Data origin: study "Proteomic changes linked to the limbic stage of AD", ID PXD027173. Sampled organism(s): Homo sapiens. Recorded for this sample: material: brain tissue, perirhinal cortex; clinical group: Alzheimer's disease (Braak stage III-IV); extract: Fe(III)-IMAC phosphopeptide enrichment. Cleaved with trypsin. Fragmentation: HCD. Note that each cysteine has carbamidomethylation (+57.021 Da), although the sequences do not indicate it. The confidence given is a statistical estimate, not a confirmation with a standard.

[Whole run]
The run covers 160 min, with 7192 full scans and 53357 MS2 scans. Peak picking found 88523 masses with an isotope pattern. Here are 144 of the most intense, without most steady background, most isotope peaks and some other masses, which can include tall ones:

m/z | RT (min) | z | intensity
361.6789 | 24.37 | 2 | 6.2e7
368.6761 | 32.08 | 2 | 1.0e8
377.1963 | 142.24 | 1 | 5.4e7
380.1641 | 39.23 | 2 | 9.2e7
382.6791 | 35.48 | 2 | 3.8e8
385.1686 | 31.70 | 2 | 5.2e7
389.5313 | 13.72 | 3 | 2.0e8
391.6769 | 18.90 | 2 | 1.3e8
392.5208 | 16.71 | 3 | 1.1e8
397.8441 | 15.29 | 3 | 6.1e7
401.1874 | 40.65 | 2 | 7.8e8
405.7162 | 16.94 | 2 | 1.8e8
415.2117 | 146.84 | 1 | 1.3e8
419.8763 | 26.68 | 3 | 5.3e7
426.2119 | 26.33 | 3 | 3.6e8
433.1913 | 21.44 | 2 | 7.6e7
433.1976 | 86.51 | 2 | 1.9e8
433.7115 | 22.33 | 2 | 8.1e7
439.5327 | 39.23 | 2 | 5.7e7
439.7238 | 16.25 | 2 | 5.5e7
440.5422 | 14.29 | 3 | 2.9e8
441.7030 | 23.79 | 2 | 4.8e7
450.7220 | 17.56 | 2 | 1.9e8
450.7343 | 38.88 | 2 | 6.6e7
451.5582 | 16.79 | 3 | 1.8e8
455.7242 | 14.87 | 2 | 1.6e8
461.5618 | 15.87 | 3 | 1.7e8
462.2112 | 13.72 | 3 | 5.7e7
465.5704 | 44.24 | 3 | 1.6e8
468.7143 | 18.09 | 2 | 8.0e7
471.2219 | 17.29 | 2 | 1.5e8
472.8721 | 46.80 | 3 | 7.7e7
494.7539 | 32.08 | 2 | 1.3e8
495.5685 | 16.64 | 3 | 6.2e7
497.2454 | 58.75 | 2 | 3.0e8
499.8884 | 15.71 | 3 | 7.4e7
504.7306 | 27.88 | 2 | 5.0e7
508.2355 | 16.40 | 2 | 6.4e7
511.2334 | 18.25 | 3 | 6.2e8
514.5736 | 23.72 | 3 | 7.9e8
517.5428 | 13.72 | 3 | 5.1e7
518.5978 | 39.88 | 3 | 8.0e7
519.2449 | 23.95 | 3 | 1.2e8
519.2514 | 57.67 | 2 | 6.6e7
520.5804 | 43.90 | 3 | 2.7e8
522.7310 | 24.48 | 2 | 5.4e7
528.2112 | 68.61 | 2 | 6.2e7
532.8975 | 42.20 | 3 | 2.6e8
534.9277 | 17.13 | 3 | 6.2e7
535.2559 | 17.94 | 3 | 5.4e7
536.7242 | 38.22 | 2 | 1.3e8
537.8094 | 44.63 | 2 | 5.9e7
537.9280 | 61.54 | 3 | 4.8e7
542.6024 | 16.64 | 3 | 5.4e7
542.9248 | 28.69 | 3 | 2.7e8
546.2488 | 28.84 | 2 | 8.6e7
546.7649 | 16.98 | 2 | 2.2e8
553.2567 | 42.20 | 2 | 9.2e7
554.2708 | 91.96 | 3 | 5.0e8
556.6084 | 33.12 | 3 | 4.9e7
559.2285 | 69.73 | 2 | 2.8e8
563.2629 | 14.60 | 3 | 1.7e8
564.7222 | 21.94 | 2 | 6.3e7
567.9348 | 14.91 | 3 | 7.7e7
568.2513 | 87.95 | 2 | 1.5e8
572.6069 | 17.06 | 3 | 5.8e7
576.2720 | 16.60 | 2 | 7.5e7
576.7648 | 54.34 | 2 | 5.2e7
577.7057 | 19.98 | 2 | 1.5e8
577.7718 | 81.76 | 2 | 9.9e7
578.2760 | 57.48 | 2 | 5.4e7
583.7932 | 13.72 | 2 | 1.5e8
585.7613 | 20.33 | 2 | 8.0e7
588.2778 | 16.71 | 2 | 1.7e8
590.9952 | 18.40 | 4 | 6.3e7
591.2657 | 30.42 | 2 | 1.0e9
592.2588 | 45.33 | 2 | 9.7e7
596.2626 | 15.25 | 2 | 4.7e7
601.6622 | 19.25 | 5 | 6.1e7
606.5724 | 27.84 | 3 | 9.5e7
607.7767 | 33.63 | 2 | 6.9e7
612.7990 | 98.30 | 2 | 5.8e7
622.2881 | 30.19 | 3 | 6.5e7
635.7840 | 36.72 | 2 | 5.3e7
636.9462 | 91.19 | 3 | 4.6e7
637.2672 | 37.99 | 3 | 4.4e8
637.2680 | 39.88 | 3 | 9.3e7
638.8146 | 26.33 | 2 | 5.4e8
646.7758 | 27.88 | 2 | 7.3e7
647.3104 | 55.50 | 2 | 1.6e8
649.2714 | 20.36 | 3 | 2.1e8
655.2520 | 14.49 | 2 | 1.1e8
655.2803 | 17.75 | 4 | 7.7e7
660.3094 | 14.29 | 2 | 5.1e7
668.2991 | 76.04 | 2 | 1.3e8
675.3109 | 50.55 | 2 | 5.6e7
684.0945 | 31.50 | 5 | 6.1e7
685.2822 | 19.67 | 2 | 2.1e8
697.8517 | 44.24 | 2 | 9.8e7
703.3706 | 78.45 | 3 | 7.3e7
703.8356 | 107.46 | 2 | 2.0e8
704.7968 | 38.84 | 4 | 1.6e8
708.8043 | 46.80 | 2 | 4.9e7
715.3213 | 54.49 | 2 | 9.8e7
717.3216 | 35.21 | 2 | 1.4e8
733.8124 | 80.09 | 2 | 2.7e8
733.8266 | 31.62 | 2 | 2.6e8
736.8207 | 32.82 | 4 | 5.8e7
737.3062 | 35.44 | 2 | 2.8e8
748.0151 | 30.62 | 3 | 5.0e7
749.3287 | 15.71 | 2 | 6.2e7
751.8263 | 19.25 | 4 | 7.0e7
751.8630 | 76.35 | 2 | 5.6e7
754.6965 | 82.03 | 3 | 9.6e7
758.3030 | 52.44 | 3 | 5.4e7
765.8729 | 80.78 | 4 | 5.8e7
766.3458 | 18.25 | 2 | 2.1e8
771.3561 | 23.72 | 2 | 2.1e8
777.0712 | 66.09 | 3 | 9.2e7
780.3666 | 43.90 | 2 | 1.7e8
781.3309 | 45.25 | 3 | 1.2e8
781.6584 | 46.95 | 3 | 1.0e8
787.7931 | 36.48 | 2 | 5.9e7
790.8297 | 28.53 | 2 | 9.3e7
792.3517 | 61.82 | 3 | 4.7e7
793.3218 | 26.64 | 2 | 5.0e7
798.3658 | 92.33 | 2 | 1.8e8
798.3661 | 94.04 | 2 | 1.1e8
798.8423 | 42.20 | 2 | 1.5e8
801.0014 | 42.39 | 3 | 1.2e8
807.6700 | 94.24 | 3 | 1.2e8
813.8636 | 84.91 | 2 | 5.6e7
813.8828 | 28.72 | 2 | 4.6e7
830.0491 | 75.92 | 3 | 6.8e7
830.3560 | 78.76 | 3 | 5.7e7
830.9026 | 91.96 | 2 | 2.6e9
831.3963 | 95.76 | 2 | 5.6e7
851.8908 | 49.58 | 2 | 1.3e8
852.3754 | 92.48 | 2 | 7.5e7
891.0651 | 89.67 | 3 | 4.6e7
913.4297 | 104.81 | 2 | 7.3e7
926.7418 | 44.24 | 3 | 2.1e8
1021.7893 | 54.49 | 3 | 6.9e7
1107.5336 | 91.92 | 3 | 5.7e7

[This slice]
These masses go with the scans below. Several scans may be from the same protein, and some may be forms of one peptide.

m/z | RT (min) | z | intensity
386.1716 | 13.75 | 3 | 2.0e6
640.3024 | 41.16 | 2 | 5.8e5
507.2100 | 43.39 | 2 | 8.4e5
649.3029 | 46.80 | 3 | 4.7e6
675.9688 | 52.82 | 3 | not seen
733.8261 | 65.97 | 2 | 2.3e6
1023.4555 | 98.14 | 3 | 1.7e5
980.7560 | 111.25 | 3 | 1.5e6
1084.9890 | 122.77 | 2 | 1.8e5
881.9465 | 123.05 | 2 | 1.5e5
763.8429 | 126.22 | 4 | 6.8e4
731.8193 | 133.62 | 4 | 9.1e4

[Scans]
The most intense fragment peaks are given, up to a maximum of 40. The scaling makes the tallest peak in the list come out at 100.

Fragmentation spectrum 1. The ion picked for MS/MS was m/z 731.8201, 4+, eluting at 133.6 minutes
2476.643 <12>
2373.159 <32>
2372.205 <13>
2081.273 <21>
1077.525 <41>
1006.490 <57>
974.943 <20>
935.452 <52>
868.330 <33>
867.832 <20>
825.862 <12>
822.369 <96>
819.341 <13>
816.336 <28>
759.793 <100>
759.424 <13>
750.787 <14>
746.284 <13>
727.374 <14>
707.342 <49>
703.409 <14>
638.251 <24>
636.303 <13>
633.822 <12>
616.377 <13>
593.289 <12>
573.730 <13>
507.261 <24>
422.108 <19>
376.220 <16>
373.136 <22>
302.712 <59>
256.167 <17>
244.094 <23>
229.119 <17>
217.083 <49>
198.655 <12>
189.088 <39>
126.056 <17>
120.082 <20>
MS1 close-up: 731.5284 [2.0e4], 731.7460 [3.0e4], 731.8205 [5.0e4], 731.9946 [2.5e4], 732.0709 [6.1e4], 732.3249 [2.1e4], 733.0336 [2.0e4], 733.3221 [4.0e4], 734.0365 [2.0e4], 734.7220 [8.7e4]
Peak annotations: 189.088 (a2); 217.083 (b2); 229.119 (int DL); 244.094 (int QD); 256.167 (int LAA); 373.136 (int EQD); 376.220 (y3); 507.261 (y4); 636.303 (y5); 707.342 (y6); 746.284 (b14^2); 822.369 (y7); 867.832 (b16^2); 868.330 (b16^2 M+1); 935.452 (y8); 1006.490 (y9); 1077.525 (y10)
Candidates:
1) SEPSS[+79.9663]PDHGSSTIEQDLAALDAEMTQK [possible]
2) SEPS[+79.9663]SPDHGSSTIEQDLAALDAEMTQK [unlikely]
3) SEPSSPDHGSS[+79.9663]TIEQDLAALDAEMTQK [unlikely]
4) SEPSSPDHGS[+79.9663]STIEQDLAALDAEMTQK [unlikely]
Protein: 1-phosphatidylinositol 4,5-bisphosphate phosphodiesterase beta-1 (PLCB1, Q9NQ66)

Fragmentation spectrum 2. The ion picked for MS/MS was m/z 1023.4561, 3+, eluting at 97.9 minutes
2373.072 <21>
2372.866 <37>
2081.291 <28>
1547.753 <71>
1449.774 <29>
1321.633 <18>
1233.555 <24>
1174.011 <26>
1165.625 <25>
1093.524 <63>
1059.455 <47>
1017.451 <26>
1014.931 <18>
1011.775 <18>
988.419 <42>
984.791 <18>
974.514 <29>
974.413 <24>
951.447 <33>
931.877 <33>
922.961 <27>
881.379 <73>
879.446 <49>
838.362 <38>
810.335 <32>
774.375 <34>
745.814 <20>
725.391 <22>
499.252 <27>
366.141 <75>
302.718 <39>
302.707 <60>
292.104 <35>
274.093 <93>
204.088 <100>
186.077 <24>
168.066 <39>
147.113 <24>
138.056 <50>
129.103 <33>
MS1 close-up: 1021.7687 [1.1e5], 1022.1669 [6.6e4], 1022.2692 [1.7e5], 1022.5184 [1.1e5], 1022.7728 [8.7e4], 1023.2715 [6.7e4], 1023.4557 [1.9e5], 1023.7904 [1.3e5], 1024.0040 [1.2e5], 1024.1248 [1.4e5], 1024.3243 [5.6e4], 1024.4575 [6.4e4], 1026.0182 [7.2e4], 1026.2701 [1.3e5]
Peak annotations: 129.103 (y1-18); 147.113 (y1); 745.814 (b14^2); 810.335 (b15^2); 838.362 (y7); 931.877 (b17^2); 951.447 (y8); 988.419 (b18^2); 1014.931 (b19-18^2); 1017.451 (parent-18^3); 1059.455 (b20^2); 1093.524 (y10); 1321.633 (y12); 2373.072 (y22)
Candidates:
1) KSEPSS[+79.9663]PDHGSSTIEQDLAALDAEM[+15.9949]TQK [possible]
2) KSEPS[+79.9663]SPDHGSSTIEQDLAALDAEM[+15.9949]TQK [unlikely]
3) KS[+79.9663]EPSSPDHGSSTIEQDLAALDAEM[+15.9949]TQK [unlikely]
4) KSEPSSPDHGS[+79.9663]STIEQDLAALDAEM[+15.9949]TQK [unlikely]
Protein: 1-phosphatidylinositol 4,5-bisphosphate phosphodiesterase beta-1 (PLCB1, Q9NQ66), if the peptide is right

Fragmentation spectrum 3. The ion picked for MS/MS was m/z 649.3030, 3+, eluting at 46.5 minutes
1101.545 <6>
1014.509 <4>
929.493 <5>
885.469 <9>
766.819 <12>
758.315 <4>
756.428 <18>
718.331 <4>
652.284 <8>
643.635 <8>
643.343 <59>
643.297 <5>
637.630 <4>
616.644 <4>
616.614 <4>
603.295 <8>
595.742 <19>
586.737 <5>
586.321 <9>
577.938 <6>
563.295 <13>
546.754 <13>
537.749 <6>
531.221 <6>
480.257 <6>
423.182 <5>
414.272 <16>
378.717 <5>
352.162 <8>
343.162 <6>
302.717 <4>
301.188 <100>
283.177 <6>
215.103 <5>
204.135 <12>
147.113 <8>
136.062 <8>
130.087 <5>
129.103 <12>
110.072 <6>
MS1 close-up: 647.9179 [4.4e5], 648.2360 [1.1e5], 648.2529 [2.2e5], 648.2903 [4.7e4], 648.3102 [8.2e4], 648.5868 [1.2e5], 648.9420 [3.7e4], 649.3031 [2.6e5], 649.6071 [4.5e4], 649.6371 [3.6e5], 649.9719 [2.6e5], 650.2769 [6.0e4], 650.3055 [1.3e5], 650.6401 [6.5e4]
Peak annotations: 110.072 (imm. H); 129.103 (y1-18); 130.087 (y1-17); 147.113 (y1); 204.135 (y2); 215.103 (b2); 283.177 (y3-18); 301.188 (y3); 343.162 (int LGGD); 352.162 (b3); 378.717 (y8^2); 414.272 (y4); 423.182 (b7^2); 480.257 (b4); 531.221 (b9^2); 546.754 (b10-98^2); 563.295 (b5-18); 577.938 (y16^3); 586.321 (y6); 586.737 (b10-18^2); 595.742 (b10^2); 603.295 (b11-98^2); 616.644 (parent-98^3); 643.297 (parent-18^3); 643.343 (y7); 643.635 (parent-18^3 M+1); 652.284 (b11^2); 756.428 (y8); 766.819 (b14^2); 885.469 (y9); 1014.509 (y10); 1101.545 (y11)
Candidates:
1) VN[+0.9840]HKTPS[+79.9663]SEELGGDIPGK [probable]
Protein: 1-phosphatidylinositol 4,5-bisphosphate phosphodiesterase beta-1 (PLCB1, Q9NQ66)

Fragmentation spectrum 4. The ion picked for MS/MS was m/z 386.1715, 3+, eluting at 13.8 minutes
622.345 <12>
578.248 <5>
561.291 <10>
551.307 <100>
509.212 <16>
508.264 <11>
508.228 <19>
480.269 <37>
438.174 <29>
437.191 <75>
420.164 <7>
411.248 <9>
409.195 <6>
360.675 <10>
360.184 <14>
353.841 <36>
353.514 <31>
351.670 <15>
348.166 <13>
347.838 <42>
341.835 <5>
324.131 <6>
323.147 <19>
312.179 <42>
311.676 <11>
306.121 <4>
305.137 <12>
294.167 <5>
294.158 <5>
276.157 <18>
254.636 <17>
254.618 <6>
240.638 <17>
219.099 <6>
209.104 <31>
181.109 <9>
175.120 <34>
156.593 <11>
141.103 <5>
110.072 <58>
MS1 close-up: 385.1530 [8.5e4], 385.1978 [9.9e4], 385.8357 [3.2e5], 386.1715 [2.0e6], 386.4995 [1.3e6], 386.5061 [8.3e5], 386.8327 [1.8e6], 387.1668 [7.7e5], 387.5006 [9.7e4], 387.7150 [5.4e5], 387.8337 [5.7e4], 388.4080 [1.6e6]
Peak annotations: 110.072 (imm. H); 156.593 (y2^2); 175.120 (y1); 181.109 (a2); 209.104 (b2); 219.099 (b4^2); 240.638 (y4-98^2); 254.618 (b5^2); 276.157 (y5-98^2); 294.167 (y2-18); 305.137 (b3-18); 306.121 (b3-17); 311.676 (y6-98^2); 312.179 (y2); 323.147 (b3); 353.514 (parent-98^3); 409.195 (a4); 411.248 (y3); 420.164 (b4-17); 437.191 (b4); 480.269 (y4-98); 508.228 (b5); 551.307 (y5-98); 578.248 (y4); 622.345 (y6-98)
Candidates:
1) HANNAAS[+79.9663]VHR [confident]
Protein: Cannabinoid receptor 1 (CNR1, P21554)

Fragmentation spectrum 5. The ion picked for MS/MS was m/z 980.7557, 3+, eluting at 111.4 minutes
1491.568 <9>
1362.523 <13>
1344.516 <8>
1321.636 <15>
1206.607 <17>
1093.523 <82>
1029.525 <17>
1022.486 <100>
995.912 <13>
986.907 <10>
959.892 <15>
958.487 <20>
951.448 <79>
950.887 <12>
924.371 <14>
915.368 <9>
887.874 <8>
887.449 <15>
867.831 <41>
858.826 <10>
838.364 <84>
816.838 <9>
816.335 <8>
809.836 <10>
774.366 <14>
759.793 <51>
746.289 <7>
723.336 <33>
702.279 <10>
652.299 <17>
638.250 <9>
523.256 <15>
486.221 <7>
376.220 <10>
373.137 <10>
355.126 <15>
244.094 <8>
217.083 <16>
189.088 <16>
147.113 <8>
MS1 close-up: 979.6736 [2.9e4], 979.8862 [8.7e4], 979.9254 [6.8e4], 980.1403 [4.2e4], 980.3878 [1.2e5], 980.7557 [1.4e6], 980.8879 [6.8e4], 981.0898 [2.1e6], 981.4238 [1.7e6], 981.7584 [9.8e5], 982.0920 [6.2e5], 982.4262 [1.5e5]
Peak annotations: 147.113 (y1); 189.088 (a2); 217.083 (b2); 244.094 (int QD); 355.126 (int EQD-18); 373.137 (int EQD); 376.220 (y3); 486.221 (int IEQD); 523.256 (y4); 652.299 (y5); 723.336 (y6); 746.289 (b14^2); 774.366 (y7-64); 838.364 (y7); 858.826 (b16-18^2); 867.831 (b16^2); 887.449 (y8-64); 915.368 (b17-18^2); 924.371 (b17^2); 950.887 (b18-18^2); 951.448 (y8); 958.487 (y9-64); 959.892 (b18^2); 1022.486 (y9); 1029.525 (y10-64); 1093.523 (y10); 1206.607 (y11); 1321.636 (y12); 1344.516 (b13-18); 1362.523 (b13); 1491.568 (b14)
Candidates:
1) SEPSS[+79.9663]PDHGSSTIEQDLAALDAEM[+15.9949]TQK [possible]
2) SEPS[+79.9663]SPDHGSSTIEQDLAALDAEM[+15.9949]TQK [unlikely]
3) SEPSSPDHGSS[+79.9663]TIEQDLAALDAEM[+15.9949]TQK [unlikely]
4) SEPSSPDHGS[+79.9663]STIEQDLAALDAEM[+15.9949]TQK [unlikely]
Protein: 1-phosphatidylinositol 4,5-bisphosphate phosphodiesterase beta-1 (PLCB1, Q9NQ66)

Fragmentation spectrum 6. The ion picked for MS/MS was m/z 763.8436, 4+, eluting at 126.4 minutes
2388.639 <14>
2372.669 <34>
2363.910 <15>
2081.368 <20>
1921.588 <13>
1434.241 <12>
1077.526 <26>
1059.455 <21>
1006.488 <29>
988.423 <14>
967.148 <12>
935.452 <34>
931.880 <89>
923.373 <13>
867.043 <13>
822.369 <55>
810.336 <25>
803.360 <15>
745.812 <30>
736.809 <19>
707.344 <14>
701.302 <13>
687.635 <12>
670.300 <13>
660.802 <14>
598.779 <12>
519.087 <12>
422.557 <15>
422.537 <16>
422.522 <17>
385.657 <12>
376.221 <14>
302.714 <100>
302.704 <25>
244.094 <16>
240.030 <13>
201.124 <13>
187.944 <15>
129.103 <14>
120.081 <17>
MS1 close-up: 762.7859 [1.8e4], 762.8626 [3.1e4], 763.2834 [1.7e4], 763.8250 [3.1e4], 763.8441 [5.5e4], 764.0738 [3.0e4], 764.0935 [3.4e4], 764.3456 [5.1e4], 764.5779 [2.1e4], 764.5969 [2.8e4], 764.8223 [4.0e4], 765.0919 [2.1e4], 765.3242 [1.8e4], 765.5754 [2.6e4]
Peak annotations: 129.103 (y1-18); 244.094 (int QD); 376.221 (y3); 707.344 (y6); 736.809 (b14-18^2); 745.812 (b14^2); 810.336 (b15^2); 822.369 (y7); 923.373 (b17-17^2); 931.880 (b17^2); 935.452 (y8); 988.423 (b18^2); 1006.488 (y9); 1059.455 (b20^2); 1077.526 (y10)
Candidates:
1) KSEPSS[+79.9663]PDHGSSTIEQDLAALDAEMTQK [possible]
2) KS[+79.9663]EPSSPDHGSSTIEQDLAALDAEMTQK [unlikely]
3) KSEPS[+79.9663]SPDHGSSTIEQDLAALDAEMTQK [unlikely]
4) KSEPSSPDHGSS[+79.9663]TIEQDLAALDAEMTQK [unlikely]
Protein: 1-phosphatidylinositol 4,5-bisphosphate phosphodiesterase beta-1 (PLCB1, Q9NQ66), if the peptide is right

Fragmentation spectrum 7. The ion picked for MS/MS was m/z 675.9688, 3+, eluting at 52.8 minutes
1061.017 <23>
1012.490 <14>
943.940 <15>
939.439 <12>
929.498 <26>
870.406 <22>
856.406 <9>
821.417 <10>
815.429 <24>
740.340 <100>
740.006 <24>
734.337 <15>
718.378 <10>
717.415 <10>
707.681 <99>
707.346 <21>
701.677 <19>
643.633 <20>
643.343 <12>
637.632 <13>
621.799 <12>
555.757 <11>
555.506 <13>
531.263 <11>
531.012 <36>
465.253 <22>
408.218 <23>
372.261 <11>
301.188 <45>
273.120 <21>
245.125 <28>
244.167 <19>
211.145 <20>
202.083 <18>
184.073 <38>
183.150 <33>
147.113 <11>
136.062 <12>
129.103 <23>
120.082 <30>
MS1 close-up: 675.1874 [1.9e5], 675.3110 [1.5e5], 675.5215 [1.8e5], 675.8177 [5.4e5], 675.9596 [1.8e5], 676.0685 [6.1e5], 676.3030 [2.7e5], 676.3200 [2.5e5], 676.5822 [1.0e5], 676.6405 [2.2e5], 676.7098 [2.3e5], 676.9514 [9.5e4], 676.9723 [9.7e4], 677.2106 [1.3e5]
Peak annotations: 129.103 (y1-18); 147.113 (y1); 301.188 (y3); 643.343 (y7)
Candidates:
1) VNHKT[+79.9663]PSS[+79.9663]EELGGDIPGK via the M+1 peak [unlikely]
2) VNHKT[+79.9663]PS[+79.9663]SEELGGDIPGK via the M+1 peak [unlikely]
3) VNHKTPS[+79.9663]S[+79.9663]EELGGDIPGK via the M+1 peak [unlikely]
Protein: 1-phosphatidylinositol 4,5-bisphosphate phosphodiesterase beta-1 (PLCB1, Q9NQ66), if the peptide is right

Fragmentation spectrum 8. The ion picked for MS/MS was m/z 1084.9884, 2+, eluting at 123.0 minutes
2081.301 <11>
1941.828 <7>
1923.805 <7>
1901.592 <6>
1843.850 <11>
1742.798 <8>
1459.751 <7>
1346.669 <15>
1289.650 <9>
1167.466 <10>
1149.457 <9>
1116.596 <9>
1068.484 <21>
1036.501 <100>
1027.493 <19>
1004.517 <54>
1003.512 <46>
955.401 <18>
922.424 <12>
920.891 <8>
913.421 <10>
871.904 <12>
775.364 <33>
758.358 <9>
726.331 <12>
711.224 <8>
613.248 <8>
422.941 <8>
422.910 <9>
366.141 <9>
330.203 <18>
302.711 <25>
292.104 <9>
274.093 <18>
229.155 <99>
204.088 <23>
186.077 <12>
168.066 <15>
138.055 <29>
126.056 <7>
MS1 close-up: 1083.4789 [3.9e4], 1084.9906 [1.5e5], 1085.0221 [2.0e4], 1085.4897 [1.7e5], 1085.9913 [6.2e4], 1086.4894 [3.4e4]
Peak annotations: 229.155 (y2); 330.203 (y3); 613.248 (b6-98); 711.224 (b6); 726.331 (b7-98); 955.401 (b10-98); 1003.512 (y9); 1004.517 (y9 M+1); 1068.484 (b11-98); 1116.596 (y10); 1923.805 (b18-17)
Candidates:
1) T[+79.9663]PSSEELGGDIPGKEFDTPL [likely]
2) TPS[+79.9663]SEELGGDIPGKEFDTPL [unlikely]
3) TPSS[+79.9663]EELGGDIPGKEFDTPL [unlikely]
Protein: 1-phosphatidylinositol 4,5-bisphosphate phosphodiesterase beta-1 (PLCB1, Q9NQ66)

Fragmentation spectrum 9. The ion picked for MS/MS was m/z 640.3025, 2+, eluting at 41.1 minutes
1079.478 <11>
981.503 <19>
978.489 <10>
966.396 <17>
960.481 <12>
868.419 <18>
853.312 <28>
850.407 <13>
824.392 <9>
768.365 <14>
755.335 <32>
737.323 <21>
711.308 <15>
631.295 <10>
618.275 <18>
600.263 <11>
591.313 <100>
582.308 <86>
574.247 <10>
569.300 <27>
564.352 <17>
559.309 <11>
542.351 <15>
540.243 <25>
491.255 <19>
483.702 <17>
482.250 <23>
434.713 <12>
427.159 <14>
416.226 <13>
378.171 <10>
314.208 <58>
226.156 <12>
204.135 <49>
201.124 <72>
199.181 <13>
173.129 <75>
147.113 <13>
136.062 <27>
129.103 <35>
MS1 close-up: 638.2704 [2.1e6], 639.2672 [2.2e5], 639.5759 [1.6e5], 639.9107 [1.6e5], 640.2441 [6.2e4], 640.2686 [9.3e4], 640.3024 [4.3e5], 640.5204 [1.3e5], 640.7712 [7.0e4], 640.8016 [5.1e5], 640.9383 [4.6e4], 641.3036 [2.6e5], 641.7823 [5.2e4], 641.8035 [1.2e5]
Peak annotations: 129.103 (y1-18); 147.113 (y1); 173.129 (a2); 201.124 (b2); 204.135 (y2); 314.208 (b3); 378.171 (y7-98^2); 427.159 (y7^2); 434.713 (y8-98^2); 483.702 (y8^2); 491.255 (y9-98^2); 540.243 (y9^2); 564.352 (b5); 591.313 (parent-98^2); 618.275 (y6-98); 631.295 (parent-18^2); 755.335 (y7-98); 853.312 (y7); 868.419 (y8-98); 966.396 (y8); 978.489 (b9-98); 981.503 (y9-98); 1079.478 (y9)
Candidates:
1) SIIIHTS[+79.9663]EDGK [possible]
2) SIIIHT[+79.9663]SEDGK [possible]
Protein: Cannabinoid receptor 1 (CNR1, P21554)

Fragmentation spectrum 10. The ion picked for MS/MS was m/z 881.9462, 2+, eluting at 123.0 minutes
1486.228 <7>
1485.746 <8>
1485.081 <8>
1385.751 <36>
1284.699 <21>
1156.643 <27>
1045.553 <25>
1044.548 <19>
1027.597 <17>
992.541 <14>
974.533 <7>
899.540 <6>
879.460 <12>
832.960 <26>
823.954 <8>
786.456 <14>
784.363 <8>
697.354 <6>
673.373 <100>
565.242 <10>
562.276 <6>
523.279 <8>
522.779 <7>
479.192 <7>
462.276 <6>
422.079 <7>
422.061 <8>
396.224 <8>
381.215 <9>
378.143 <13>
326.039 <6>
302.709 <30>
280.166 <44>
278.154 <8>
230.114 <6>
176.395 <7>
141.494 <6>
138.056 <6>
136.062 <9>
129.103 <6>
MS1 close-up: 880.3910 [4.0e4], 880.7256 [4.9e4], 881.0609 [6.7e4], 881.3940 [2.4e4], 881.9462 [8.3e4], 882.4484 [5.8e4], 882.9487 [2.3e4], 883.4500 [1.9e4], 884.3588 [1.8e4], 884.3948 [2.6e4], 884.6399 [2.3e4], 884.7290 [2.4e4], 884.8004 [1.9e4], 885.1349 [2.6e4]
Peak annotations: 129.103 (y1-18); 230.114 (int TQ); 278.154 (y2); 280.166 (b3-98); 378.143 (b3); 381.215 (b4-98); 396.224 (int PNLA); 462.276 (y4); 479.192 (b4); 673.373 (y6); 697.354 (int PLTQEQ); 786.456 (y7); 832.960 (parent-98^2); 879.460 (b8-98); 899.540 (y8); 992.541 (b9-98); 1027.597 (y9); 1156.643 (y10); 1284.699 (y11); 1385.751 (y12); 1485.746 (b13)
Candidates:
1) S[+79.9663]PLTQEQLIPNLAMK [confident]
Protein: E3 ubiquitin-protein ligase CHIP (STUB1, Q9UNE7)

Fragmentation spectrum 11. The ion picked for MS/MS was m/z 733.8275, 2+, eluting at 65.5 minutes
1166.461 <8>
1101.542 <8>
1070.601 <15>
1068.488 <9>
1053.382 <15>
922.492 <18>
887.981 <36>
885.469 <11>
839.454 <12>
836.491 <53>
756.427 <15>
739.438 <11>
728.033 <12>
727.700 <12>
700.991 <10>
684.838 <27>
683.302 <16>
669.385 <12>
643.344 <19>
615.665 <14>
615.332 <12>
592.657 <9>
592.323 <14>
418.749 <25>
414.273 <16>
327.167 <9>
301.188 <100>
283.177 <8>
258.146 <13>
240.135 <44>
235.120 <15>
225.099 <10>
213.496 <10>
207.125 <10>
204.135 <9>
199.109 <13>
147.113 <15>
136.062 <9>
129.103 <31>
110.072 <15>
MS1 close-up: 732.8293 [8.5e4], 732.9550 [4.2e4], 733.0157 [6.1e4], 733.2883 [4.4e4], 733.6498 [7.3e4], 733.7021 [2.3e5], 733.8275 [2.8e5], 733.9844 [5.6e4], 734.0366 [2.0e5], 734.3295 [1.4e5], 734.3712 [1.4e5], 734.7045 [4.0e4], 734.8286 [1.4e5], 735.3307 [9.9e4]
Relative to scan 3, the neutral mass is about 479.25 Da lighter. Recurring here: scan 3's y1, y2, y3, y4, y7, y8, y9 and y11.
Peak annotations: 129.103 (y1-18); 147.113 (y1); 199.109 (b2); 204.135 (y2); 283.177 (y3-18); 301.188 (y3); 414.273 (y4); 643.344 (y7); 683.302 (y13^2); 684.838 (parent-98^2); 756.427 (y8); 885.469 (y9); 1053.382 (b10); 1068.488 (b11-98); 1101.542 (y11); 1166.461 (b11)
Candidates:
1) TPS[+79.9663]SEELGGDIPGK [probable]
2) TPSS[+79.9663]EELGGDIPGK [unlikely]
Protein: 1-phosphatidylinositol 4,5-bisphosphate phosphodiesterase beta-1 (PLCB1, Q9NQ66)

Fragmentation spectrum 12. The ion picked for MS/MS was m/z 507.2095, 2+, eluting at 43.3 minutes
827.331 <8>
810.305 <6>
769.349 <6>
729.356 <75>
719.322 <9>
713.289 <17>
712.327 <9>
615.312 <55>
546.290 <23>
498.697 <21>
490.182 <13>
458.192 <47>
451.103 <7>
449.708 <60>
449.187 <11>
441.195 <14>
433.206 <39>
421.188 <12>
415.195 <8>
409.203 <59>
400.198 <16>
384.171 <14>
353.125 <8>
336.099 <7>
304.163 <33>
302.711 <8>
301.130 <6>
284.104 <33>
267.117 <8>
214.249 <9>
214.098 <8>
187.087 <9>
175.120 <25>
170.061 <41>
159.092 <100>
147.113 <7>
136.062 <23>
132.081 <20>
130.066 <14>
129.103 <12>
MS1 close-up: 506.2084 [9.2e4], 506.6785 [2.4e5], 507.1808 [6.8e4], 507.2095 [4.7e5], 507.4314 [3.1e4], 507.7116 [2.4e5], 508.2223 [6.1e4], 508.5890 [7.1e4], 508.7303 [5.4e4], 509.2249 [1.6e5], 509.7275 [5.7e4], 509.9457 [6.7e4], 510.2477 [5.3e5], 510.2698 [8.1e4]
Peak annotations: 159.092 (imm. W); 175.120 (y1); 284.104 (b2-17); 301.130 (b2); 304.163 (y2); 415.195 (y3-18); 433.206 (y3); 451.103 (b3-17); 498.697 (parent-17^2); 546.290 (y4); 615.312 (y5-98); 713.289 (y5); 729.356 (y6-98); 810.305 (y6-17); 827.331 (y6)
Candidates:
1) WNS[+79.9663]IEER [confident]
Protein: E3 ubiquitin-protein ligase CHIP (STUB1, Q9UNE7)

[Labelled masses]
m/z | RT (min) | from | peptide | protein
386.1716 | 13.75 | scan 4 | HANNAAS[+79.9663]VHR | CNR1
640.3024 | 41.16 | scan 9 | SIIIHTS[+79.9663]EDGK (site uncertain) | CNR1
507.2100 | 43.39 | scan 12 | WNS[+79.9663]IEER | STUB1
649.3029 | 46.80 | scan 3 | VN[+0.9840]HKTPS[+79.9663]SEELGGDIPGK | PLCB1
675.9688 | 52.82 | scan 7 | VNHKT[+79.9663]PSS[+79.9663]EELGGDIPGK via the M+1 peak (only a guess) | PLCB1, if the peptide is right
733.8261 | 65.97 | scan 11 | TPS[+79.9663]SEELGGDIPGK (site uncertain) | PLCB1
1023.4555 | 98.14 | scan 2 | KSEPSS[+79.9663]PDHGSSTIEQDLAALDAEM[+15.9949]TQK (only a guess) | PLCB1, if the peptide is right
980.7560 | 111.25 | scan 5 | SEPSS[+79.9663]PDHGSSTIEQDLAALDAEM[+15.9949]TQK (site uncertain) | PLCB1
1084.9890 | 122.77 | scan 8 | T[+79.9663]PSSEELGGDIPGKEFDTPL (site uncertain) | PLCB1
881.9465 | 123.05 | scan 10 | S[+79.9663]PLTQEQLIPNLAMK | STUB1
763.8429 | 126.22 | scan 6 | KSEPSS[+79.9663]PDHGSSTIEQDLAALDAEMTQK (only a guess) | PLCB1, if the peptide is right
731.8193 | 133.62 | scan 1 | SEPSS[+79.9663]PDHGSSTIEQDLAALDAEMTQK (site uncertain) | PLCB1

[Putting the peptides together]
- Scans 1, 3, 5, 8 and 11: 4 peptides of 1-phosphatidylinositol 4,5-bisphosphate phosphodiesterase beta-1 (PLCB1, Q9NQ66). These scans cover residues 978-1004 and 1193-1216 of its 1216 residues. Scans 2, 6 and 7 may belong here too.
- Scans 4 and 9: 2 peptides of Cannabinoid receptor 1 (CNR1, P21554). These scans cover residues 316-326 and 435-444 of its 472 residues.
- Scans 10 and 12: 2 peptides of E3 ubiquitin-protein ligase CHIP (STUB1, Q9UNE7). These scans cover residues 147-153 and 273-287 of its 303 residues.